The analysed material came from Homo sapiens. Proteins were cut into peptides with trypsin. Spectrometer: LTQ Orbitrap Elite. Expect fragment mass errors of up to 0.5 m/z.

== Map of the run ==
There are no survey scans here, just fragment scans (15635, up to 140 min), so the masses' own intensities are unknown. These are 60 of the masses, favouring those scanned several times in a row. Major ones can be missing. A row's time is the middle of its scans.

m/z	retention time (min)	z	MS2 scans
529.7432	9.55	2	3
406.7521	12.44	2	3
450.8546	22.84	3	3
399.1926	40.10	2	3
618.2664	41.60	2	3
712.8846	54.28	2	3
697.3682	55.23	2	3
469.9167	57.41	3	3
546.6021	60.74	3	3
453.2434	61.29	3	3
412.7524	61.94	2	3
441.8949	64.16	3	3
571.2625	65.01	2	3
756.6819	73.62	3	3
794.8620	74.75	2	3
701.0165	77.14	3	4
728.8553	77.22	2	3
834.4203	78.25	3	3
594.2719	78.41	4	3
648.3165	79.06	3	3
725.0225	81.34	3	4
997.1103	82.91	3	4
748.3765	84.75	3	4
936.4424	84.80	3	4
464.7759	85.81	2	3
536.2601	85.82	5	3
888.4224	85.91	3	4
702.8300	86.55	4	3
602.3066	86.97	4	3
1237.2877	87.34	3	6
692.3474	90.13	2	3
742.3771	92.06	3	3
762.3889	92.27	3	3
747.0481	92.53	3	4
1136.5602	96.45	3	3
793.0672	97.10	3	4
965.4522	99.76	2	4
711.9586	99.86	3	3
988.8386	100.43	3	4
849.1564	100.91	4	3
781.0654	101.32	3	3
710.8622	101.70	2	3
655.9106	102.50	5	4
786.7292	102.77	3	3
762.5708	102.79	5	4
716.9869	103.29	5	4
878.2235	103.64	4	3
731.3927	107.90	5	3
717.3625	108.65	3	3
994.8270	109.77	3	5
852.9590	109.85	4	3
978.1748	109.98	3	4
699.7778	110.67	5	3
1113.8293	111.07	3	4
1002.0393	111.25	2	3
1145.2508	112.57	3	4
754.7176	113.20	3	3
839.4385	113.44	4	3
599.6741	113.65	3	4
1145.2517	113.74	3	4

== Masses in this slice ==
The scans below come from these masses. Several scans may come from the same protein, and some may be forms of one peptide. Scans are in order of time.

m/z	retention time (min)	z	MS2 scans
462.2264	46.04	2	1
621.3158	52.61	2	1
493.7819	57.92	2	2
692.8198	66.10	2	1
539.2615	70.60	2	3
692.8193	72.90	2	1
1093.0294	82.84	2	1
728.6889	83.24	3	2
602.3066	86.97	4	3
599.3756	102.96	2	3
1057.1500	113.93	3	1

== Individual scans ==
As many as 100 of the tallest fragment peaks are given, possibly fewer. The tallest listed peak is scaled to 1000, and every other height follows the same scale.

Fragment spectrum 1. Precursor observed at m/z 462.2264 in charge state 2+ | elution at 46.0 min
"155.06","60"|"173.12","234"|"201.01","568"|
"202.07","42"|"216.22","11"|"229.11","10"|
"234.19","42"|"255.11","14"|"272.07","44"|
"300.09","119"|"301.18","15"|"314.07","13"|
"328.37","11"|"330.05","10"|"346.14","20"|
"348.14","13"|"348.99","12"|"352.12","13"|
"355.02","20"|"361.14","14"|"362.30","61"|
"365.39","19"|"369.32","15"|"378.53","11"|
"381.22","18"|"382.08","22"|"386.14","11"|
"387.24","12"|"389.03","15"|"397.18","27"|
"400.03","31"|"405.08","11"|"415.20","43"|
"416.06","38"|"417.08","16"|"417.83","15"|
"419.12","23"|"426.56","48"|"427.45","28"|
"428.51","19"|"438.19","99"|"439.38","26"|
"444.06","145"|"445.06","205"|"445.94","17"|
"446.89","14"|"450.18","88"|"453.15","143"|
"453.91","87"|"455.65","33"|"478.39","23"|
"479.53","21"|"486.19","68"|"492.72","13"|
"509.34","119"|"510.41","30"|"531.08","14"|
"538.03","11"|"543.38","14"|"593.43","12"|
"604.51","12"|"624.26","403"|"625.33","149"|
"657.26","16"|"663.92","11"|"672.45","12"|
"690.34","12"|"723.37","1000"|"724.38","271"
Leading candidate: AEVDAGFSK
Conf.: 0.99
Marked peaks:
- y7, 723.37
- b2, 201.01
- y6, 624.26
- y7 iso1, 724.38
- a2, 173.12
- y6 iso1, 625.33
- parent-H2O(2+), 453.15
- b3, 300.09
- y5, 509.34
- y4, 438.19
- b5, 486.19
- y7(2+), 362.30
- a3, 272.07
- b4, 415.20
- y2, 234.19
- y5 iso1, 510.41
- b4-H2O, 397.18
- y4 iso1, 439.38

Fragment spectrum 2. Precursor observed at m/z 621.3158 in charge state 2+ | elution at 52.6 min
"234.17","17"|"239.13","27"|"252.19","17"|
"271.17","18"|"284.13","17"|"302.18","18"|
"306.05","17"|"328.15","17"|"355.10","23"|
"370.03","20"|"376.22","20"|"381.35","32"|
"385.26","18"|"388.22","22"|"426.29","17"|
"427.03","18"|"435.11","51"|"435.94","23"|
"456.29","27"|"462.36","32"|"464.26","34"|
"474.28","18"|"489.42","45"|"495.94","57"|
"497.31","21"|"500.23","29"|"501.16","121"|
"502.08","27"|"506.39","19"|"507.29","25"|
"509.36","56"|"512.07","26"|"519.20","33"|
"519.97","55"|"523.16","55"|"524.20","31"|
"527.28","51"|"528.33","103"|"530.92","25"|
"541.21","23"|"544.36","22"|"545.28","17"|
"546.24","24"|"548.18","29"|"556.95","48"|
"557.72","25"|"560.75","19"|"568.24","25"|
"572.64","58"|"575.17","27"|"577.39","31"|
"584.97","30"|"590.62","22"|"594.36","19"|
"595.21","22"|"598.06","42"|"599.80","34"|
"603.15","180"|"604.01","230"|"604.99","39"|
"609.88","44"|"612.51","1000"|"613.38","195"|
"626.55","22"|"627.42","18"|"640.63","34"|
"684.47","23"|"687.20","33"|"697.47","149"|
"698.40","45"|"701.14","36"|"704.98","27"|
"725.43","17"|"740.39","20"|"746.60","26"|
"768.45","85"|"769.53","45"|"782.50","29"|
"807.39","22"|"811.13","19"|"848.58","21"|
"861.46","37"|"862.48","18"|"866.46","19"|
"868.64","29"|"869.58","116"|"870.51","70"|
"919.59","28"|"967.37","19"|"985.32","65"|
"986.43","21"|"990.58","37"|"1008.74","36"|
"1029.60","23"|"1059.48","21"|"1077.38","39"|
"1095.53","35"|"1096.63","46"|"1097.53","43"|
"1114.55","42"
Leading candidate: EGWTAAHIAASK
Conf.: 0.99
Marked peaks:
- parent-H2O(2+), 612.51
- y7, 697.47
- y9, 869.58
- y10(2+) or b5-NH3, 528.33
- y8, 768.45
- y9 iso1, 870.51
- b5-H2O, 527.28
- y8 iso1, 769.53
- y7 iso1, 698.40
- y5, 489.42
- b10-H2O, 990.58
- b9-H2O, 919.59
- b4-H2O, 456.29
- y6, 626.55
- y4, 376.22

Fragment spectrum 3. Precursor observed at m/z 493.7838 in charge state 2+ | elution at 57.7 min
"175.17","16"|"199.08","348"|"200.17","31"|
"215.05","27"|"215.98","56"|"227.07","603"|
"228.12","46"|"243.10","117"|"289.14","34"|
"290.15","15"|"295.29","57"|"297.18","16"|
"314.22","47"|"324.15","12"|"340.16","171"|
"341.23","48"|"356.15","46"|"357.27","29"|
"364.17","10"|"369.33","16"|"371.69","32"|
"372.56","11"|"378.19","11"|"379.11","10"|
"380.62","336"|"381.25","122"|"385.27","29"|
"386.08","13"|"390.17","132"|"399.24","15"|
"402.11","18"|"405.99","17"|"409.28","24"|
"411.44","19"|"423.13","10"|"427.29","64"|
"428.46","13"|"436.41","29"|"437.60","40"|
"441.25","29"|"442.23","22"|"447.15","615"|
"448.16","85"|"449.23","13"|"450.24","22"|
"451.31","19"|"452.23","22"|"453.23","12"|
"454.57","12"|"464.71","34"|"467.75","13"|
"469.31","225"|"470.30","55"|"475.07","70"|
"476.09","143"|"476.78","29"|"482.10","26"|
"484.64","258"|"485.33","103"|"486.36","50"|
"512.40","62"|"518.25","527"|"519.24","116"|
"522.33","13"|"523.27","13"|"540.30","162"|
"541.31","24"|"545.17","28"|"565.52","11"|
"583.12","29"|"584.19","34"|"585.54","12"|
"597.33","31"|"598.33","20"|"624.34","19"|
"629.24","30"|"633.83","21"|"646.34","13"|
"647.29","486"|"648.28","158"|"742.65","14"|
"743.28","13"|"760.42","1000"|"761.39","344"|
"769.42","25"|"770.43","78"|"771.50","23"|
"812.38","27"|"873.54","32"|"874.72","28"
Leading candidate: LLLEAGTNR
Conf.: 0.99
Marked peaks:
- y7, 760.42
- y4, 447.15
- b2, 227.07
- y5, 518.25
- y6, 647.29
- a2, 199.08
- y7 iso1, 761.39
- y7(2+), 380.62
- parent-H2O(2+), 484.64
- b4, 469.31
- b3, 340.16
- b5, 540.30
- y6 iso1, 648.28
- y3, 390.17
- y5 iso1, 519.24
- y4 iso1, 448.16
- b4 iso1, 470.30
- y2, 289.14
- y8, 873.54
- b6, 597.33
- y6-H2O, 629.24
- a4, 441.25
- b8, 812.38
- b5 iso1, 541.31

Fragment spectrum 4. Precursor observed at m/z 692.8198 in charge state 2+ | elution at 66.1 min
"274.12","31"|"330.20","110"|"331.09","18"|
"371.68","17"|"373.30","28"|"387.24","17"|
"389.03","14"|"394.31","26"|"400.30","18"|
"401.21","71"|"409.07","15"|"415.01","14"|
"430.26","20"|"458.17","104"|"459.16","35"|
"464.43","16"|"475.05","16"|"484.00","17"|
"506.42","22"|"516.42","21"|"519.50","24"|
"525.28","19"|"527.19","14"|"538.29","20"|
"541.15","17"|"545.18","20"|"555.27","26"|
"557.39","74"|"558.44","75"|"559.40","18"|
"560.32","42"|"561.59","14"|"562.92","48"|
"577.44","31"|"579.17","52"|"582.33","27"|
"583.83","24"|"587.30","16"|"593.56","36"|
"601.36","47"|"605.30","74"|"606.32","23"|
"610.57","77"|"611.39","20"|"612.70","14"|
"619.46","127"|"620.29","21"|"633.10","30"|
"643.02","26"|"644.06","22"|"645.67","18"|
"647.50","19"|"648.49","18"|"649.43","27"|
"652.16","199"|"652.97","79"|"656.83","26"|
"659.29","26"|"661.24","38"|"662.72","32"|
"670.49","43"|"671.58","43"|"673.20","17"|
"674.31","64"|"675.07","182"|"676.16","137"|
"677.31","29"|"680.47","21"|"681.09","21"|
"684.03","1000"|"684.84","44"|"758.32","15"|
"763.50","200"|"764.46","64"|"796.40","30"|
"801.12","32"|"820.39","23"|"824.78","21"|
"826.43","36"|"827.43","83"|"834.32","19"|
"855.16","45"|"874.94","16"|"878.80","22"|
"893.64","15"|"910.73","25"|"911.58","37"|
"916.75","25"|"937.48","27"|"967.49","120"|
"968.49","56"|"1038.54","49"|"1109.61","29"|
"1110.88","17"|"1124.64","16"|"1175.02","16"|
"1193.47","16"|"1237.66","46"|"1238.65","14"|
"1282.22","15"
Leading candidate: QM[Oxidation]AAGFSC[Carbamidomethyl]EIVR
Conf.: 0.99
Marked peaks:
- parent-H2O(2+), 684.03
- y6, 763.50
- y8, 967.49
- b3-NH3, 330.20
- b5-NH3, 458.17
- b6-NH3, 605.30
- b4-NH3, 401.21
- y6 iso1, 764.46
- y8 iso1, 968.49
- y9, 1038.54
- b5-NH3 iso1, 459.16
- y2, 274.12
- y10, 1109.61
- y5-NH3, 659.29
- b6-NH3 iso1, 606.32
- y4, 516.42

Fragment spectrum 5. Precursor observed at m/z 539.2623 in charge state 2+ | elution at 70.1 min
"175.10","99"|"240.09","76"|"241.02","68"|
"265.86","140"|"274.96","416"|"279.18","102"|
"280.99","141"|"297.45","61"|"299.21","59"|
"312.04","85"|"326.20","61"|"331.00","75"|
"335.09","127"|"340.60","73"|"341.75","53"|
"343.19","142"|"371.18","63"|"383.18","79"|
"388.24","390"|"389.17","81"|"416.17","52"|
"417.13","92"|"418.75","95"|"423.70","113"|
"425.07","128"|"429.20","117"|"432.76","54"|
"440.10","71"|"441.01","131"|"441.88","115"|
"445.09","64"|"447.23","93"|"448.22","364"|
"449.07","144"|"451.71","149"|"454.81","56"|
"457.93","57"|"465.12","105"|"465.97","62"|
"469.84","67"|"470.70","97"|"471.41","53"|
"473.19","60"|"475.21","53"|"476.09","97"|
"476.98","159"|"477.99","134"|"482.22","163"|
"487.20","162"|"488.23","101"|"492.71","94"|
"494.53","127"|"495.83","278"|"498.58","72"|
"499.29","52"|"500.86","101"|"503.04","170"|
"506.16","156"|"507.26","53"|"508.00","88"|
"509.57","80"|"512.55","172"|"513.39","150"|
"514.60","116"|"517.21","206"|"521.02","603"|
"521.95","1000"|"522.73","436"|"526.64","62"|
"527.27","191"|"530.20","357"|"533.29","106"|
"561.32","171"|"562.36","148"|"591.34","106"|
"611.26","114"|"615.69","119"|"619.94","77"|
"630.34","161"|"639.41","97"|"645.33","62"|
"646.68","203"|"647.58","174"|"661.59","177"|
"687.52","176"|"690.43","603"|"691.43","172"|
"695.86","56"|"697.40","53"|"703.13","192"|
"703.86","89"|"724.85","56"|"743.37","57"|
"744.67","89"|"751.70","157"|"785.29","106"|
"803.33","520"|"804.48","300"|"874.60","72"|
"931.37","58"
Leading candidate: NC[Carbamidomethyl]LEILC[Carbamidomethyl]R
Conf.: 0.99
Marked peaks:
- y5, 690.43
- y6, 803.33
- b2, 274.96
- b3, 388.24
- y3, 448.22
- parent-H2O(2+), 530.20
- y6 iso1, 804.48
- b4, 517.21
- y5 iso1, 691.43
- y4, 561.32
- b5, 630.34
- y3 iso1, 449.07
- y2, 335.09
- y1, 175.10
- b3 iso1, 389.17
- b3-NH3, 371.18
- b6, 743.37
- b4-H2O, 499.29

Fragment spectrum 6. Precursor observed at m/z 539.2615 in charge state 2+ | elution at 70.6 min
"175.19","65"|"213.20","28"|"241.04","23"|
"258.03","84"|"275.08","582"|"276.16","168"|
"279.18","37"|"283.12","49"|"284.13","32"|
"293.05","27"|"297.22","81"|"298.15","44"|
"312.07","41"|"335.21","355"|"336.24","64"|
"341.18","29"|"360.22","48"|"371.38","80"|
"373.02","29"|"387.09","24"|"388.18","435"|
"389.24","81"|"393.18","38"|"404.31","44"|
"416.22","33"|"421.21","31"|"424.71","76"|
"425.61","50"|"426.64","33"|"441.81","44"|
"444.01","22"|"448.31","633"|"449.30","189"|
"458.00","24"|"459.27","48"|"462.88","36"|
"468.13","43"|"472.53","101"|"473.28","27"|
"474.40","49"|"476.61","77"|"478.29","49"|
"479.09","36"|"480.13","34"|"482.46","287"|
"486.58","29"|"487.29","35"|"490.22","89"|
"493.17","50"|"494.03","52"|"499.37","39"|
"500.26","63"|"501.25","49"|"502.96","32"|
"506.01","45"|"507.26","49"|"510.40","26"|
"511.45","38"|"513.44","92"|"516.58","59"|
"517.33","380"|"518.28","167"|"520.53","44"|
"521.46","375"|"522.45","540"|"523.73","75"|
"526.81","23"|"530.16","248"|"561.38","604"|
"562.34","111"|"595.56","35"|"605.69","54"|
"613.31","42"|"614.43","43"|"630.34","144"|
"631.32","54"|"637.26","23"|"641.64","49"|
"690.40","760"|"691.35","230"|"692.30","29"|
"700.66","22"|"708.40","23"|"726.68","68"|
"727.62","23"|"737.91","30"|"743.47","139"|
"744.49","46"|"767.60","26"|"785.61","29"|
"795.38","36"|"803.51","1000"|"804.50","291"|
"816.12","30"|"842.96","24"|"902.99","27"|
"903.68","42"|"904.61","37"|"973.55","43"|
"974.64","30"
The same precursor as scan 5. The peaks in common include that scan's b5, b6, y1, y2, y3, y4, y5 and y6.
Leading candidate: NC[Carbamidomethyl]LEILC[Carbamidomethyl]R
Conf.: 0.99
Marked peaks:
- y6, 803.51
- y5, 690.40
- y3, 448.31
- y4, 561.38
- b2, 275.08
- b3, 388.18
- b4, 517.33
- y2, 335.21
- y6 iso1, 804.50
- y7(2+), 482.46
- parent-H2O(2+), 530.16
- y5 iso1, 691.35
- y3 iso1, 449.30
- b4 iso1, 518.28
- b5, 630.34
- b6, 743.47
- y4 iso1, 562.34
- b2-NH3, 258.03
- b3 iso1, 389.24
- y1, 175.19
- b4-NH3, 500.26
- b5 iso1, 631.32
- a3, 360.22
- b6 iso1, 744.49
- b5-NH3, 613.31

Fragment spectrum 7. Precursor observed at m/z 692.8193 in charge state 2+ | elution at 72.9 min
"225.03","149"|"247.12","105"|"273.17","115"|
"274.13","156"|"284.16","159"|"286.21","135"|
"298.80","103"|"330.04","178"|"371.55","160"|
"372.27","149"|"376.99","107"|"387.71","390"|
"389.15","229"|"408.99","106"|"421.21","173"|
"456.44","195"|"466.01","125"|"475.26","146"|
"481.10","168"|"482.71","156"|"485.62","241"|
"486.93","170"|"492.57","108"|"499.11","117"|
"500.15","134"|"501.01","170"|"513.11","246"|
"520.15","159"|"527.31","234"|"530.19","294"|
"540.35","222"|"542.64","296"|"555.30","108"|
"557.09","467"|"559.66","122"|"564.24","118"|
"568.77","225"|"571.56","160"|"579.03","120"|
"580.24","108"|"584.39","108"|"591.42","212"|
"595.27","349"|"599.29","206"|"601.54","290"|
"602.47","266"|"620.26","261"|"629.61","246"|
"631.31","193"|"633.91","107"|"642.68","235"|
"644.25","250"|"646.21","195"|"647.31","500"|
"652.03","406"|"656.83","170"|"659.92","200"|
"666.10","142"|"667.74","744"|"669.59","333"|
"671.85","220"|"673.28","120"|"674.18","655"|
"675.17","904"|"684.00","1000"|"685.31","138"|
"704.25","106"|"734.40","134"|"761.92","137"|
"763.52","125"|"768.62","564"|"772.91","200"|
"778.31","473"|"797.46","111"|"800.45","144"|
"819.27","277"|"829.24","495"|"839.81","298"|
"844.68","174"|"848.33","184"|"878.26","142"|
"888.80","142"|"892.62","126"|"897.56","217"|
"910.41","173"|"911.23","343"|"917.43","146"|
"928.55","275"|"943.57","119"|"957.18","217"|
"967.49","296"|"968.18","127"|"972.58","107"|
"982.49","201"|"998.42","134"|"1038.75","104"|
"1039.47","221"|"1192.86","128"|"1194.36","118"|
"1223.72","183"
The same precursor as scan 4, but 7 min later. The peaks in common include that scan's y2, y6 and y8.
Leading candidate: QM[Oxidation]AAGFSC[Carbamidomethyl]EIVR
Conf.: 0.90
Marked peaks:
- parent-H2O(2+), 684.00
- y8, 967.49
- b3-NH3, 330.04
- y7, 910.41
- y2, 274.13
- b5, 475.26
- b9, 998.42
- y6, 763.52

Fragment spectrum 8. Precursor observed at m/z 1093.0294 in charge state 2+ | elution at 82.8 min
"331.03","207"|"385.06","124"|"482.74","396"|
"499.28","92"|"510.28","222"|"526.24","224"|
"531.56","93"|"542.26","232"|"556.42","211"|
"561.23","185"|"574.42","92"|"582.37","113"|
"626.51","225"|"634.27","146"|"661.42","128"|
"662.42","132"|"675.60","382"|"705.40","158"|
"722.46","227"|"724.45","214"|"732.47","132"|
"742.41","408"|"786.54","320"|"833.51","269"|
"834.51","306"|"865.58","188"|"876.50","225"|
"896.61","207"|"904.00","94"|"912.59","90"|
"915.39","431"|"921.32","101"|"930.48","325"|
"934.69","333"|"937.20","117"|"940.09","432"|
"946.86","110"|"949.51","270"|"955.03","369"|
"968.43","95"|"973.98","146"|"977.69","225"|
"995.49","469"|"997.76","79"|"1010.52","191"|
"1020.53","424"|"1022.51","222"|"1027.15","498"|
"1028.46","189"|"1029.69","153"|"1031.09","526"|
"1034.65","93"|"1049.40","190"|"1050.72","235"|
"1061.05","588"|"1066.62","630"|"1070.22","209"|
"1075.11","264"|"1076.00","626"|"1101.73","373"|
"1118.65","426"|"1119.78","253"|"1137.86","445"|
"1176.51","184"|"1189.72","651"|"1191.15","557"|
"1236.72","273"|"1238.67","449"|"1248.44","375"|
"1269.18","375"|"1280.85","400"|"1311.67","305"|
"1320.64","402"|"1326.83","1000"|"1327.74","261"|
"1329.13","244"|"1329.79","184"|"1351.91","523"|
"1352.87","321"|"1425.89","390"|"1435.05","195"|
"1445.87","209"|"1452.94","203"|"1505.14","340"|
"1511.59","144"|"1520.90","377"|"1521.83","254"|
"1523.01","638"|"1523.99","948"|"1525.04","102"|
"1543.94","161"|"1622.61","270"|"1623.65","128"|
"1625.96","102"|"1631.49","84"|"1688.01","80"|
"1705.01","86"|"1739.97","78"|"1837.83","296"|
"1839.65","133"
Leading candidate: TTDGWTPVHAAVDTGNVDSLK with an M+1 precursor
Conf.: 0.99
Marked peaks:
- y13, 1326.83
- y12, 1189.72
- y15, 1523.01
- b10, 1066.62
- b13, 1351.91
- b9, 995.49
- b11, 1137.86
- y11, 1118.65
- y14, 1425.89
- y6, 675.60
- b13 iso1, 1352.87
- b18, 1837.83
- b12, 1236.72
- y8, 833.51
- y13 iso1, 1327.74
- y11 iso1, 1119.78
- b9-H2O, 977.69
- b14, 1452.94
- b5 or y5, 561.23
- y7, 732.47
- b6, 662.42
- b17-H2O, 1705.01

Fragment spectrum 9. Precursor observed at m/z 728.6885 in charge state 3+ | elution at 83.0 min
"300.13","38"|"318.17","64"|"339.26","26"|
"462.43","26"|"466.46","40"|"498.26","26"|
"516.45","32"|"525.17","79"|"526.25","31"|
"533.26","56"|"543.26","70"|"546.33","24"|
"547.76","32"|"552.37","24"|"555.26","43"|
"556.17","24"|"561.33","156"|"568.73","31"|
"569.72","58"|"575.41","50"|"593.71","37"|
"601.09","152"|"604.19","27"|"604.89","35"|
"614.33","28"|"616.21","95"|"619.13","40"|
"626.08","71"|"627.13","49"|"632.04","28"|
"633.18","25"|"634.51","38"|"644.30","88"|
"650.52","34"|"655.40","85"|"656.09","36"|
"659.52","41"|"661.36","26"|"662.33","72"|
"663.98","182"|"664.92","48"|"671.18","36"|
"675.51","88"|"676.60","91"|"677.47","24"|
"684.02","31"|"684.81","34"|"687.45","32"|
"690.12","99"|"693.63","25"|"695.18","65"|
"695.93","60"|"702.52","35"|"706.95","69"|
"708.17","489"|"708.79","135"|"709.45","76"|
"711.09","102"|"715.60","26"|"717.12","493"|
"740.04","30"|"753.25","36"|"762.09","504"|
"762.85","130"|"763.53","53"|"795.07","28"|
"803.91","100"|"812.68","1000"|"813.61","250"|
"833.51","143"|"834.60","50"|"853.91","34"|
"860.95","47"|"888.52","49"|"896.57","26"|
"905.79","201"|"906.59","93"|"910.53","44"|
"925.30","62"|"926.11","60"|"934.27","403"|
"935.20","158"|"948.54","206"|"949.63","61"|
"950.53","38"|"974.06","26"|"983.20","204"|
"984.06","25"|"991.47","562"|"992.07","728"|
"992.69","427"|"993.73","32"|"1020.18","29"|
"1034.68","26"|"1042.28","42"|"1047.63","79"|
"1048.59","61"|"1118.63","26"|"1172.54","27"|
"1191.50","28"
Leading candidate: TTDGWTPVHAAVDTGNVDSLK
Conf.: 0.99
Marked peaks:
- y16(2+) or b16(2+), 812.68
- y19(2+), 991.47
- y15(2+), 762.09
- y18(2+), 934.27
- y9, 948.54
- y17(2+), 905.79
- y13(2+), 663.98
- y5 or b5, 561.33
- y8, 833.51
- b13(2+), 676.60
- y6, 675.51
- b6-H2O, 644.30
- y10, 1047.63
- b6, 662.33
- b3, 318.17
- y9 iso1, 949.63
- y8 iso1, 834.60
- y4, 462.43
- y11, 1118.63

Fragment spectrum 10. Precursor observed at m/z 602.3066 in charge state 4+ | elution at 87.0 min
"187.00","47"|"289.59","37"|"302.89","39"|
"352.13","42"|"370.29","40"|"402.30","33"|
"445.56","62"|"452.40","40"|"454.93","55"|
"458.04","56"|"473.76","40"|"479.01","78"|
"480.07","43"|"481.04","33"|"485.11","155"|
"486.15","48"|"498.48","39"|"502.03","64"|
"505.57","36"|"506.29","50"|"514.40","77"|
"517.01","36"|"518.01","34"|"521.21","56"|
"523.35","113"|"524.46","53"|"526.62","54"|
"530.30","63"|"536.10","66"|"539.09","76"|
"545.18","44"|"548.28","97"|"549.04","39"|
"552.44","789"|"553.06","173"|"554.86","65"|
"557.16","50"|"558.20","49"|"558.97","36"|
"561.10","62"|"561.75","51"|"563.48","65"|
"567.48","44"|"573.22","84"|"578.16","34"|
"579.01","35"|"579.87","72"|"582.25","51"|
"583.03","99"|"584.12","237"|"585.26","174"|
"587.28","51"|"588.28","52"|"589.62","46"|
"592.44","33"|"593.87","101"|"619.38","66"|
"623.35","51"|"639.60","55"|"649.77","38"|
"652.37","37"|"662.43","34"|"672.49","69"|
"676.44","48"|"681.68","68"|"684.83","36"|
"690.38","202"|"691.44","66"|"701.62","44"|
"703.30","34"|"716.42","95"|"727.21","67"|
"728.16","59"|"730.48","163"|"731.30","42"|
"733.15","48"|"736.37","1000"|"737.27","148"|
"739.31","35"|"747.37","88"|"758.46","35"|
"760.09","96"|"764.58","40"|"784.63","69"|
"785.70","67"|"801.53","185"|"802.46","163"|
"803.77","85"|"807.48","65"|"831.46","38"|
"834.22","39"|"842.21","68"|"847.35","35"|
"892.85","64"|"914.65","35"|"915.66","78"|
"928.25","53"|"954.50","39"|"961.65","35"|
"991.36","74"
Leading candidate: TVHDVATDDC[Carbamidomethyl]KHLLENLNALK
Conf.: 0.99
Marked peaks:
- y19(3+), 736.37
- b5, 552.44
- b12(2+) or y18(3+), 690.38
- y7, 801.53
- y12(3+), 485.11
- y13(3+), 523.35
- y10(2+), 583.03
- b19(3+), 716.42
- b14(2+), 803.77
- y6, 672.49
- b6, 623.35
- b9, 954.50
- y8, 914.65

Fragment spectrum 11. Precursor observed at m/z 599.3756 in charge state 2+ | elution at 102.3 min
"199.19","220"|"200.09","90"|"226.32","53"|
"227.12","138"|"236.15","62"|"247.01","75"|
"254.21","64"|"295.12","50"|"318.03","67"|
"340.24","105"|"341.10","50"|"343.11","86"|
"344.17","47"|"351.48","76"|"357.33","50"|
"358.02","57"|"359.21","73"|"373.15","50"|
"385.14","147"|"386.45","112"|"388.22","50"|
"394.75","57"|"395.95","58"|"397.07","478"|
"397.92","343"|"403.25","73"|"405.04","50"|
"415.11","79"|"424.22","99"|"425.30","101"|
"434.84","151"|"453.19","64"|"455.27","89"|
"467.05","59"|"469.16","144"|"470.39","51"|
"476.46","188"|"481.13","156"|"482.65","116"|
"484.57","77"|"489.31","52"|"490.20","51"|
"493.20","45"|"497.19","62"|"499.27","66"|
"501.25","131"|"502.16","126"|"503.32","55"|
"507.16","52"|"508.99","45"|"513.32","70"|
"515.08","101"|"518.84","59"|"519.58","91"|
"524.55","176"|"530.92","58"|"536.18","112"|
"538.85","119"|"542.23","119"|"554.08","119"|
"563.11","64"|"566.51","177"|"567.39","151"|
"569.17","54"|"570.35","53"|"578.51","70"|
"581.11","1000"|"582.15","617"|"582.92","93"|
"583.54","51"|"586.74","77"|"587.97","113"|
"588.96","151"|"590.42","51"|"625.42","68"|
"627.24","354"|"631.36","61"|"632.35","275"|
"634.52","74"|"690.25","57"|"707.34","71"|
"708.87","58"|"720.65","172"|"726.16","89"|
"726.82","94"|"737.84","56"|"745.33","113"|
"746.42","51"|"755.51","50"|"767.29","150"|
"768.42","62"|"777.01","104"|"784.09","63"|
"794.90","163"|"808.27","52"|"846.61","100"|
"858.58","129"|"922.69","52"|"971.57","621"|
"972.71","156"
Leading candidate: IIIILENLEK
Conf.: 0.90
Marked peaks:
- y8, 971.57
- y5, 632.35
- a2, 199.19
- b5, 566.51
- y8 iso1, 972.71
- b2, 227.12
- y7, 858.58
- y6, 745.33
- b3, 340.24
- a4, 425.30
- b8, 922.69
- y6 iso1, 746.42

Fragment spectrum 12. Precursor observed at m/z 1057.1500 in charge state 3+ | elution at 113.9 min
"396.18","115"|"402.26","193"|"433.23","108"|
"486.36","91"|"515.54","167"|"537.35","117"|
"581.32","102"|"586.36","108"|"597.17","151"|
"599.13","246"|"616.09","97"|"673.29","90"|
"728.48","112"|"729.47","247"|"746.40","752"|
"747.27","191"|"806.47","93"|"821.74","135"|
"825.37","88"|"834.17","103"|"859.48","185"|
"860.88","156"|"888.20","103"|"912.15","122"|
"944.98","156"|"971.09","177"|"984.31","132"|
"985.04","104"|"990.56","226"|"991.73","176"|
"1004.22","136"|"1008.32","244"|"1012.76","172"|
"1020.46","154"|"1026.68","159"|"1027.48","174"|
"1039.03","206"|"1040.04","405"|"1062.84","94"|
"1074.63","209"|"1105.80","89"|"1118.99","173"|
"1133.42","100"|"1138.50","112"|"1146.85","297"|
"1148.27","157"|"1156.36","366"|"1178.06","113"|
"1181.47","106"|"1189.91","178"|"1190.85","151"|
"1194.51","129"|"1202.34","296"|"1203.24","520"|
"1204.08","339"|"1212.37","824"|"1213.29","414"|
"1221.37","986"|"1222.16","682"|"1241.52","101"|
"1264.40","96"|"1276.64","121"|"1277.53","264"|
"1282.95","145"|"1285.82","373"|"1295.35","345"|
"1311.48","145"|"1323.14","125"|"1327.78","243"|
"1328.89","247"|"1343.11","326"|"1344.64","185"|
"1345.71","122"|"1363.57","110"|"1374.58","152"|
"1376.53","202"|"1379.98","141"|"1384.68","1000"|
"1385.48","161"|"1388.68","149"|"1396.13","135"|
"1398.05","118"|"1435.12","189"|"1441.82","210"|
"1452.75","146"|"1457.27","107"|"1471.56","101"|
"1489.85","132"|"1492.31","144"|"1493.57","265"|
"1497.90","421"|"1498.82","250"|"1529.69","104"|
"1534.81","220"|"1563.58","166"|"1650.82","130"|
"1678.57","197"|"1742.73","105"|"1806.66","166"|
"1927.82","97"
Leading candidate: ISVGEIEPSN[Deamidated]YGSDDLEC[Carbamidomethyl]ENTIC[Carbamidomethyl]ALNIR
Conf.: 0.85
Marked peaks:
- b25(2+), 1384.68
- y21(2+), 1221.37
- b22(2+), 1212.37
- y6, 746.40
- y10 or b22-H2O(2+), 1203.24
- b27(2+), 1497.90
- y22(2+), 1285.82
- b21(2+), 1156.36
- b6, 599.13
- y17(2+), 990.56
- b26(2+), 1441.82
- y9, 1074.63
- y3, 402.26
- y6 iso1, 747.27
- y7, 859.48
- b10, 1027.48
- b17, 1806.66
- y14(2+), 860.88
- y11, 1363.57
- y5, 586.36
- b6-H2O, 581.32
- b5, 486.36
- b8, 825.37

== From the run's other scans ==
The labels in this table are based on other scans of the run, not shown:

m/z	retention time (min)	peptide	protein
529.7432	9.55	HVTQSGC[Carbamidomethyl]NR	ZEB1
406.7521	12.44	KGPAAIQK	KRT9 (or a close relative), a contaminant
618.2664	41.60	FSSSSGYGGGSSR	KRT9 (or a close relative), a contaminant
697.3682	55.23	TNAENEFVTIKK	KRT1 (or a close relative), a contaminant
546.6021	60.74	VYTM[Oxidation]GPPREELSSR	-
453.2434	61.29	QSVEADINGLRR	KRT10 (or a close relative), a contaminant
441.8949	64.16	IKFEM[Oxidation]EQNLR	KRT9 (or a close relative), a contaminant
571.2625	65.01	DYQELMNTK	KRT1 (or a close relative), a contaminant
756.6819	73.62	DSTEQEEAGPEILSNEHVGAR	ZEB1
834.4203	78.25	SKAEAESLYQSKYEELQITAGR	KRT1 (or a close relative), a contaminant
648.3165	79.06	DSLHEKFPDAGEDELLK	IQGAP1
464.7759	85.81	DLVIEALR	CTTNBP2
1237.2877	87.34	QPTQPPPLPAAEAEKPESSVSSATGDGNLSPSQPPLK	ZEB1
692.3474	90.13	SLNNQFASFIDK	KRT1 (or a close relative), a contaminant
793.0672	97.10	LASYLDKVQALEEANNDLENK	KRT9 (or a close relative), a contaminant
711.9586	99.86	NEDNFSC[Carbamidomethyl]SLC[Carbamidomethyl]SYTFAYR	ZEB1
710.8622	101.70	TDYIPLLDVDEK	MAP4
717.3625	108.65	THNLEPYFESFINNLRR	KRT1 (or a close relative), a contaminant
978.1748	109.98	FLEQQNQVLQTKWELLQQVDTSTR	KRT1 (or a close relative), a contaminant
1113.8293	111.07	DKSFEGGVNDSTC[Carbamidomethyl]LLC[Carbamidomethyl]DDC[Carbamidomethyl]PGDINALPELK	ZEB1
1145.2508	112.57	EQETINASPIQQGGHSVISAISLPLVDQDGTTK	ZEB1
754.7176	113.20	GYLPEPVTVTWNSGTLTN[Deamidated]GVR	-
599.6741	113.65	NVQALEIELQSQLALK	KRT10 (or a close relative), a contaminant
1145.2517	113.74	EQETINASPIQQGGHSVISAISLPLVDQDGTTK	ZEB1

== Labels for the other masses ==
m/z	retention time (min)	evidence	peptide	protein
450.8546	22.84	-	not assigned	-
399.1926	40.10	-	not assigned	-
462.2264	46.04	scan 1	AEVDAGFSK	CTTNBP2
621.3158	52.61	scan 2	EGWTAAHIAASK	CTTNBP2
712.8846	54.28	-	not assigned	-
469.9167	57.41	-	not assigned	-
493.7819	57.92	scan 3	LLLEAGTNR	CTTNBP2
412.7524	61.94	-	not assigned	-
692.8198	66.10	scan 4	QM[Oxidation]AAGFSC[Carbamidomethyl]EIVR	CTTNBP2
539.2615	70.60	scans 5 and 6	NC[Carbamidomethyl]LEILC[Carbamidomethyl]R	CTTNBP2
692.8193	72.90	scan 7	QM[Oxidation]AAGFSC[Carbamidomethyl]EIVR	CTTNBP2
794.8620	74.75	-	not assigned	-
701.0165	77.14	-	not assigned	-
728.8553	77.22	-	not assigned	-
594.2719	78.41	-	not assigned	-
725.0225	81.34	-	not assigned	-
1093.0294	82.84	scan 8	TTDGWTPVHAAVDTGNVDSLK with an M+1 precursor	CTTNBP2
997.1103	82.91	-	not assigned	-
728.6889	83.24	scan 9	TTDGWTPVHAAVDTGNVDSLK	CTTNBP2
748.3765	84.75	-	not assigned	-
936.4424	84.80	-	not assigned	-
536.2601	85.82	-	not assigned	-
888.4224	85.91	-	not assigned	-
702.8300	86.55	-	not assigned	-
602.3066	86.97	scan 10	TVHDVATDDC[Carbamidomethyl]KHLLENLNALK	CTTNBP2
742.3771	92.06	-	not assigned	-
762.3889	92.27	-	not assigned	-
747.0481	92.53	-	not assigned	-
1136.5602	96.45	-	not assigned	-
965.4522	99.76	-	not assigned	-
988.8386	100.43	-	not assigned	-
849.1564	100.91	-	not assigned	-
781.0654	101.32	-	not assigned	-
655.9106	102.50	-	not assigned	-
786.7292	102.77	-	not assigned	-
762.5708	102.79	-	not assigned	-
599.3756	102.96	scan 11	IIIILENLEK	CTTNBP2
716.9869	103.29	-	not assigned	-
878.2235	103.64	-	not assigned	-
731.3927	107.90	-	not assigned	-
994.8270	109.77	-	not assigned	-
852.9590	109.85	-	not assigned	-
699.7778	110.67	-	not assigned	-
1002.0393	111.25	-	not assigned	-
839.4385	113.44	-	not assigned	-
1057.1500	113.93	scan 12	ISVGEIEPSN[Deamidated]YGSDDLEC[Carbamidomethyl]ENTIC[Carbamidomethyl]ALNIR	CTTNBP2

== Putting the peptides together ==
- Scans 1, 2, 3, 4, 5, 6, 7, 8, 9, 10, 11 and 12: 9 peptides of Cortactin-binding protein 2 (CTTNBP2, Q8WZ74). These scans cover residues 828-836, 840-860, 912-923, 927-934, 949-969, 974-1001, 1148-1168 and 1193-1202 of its 1663 residues.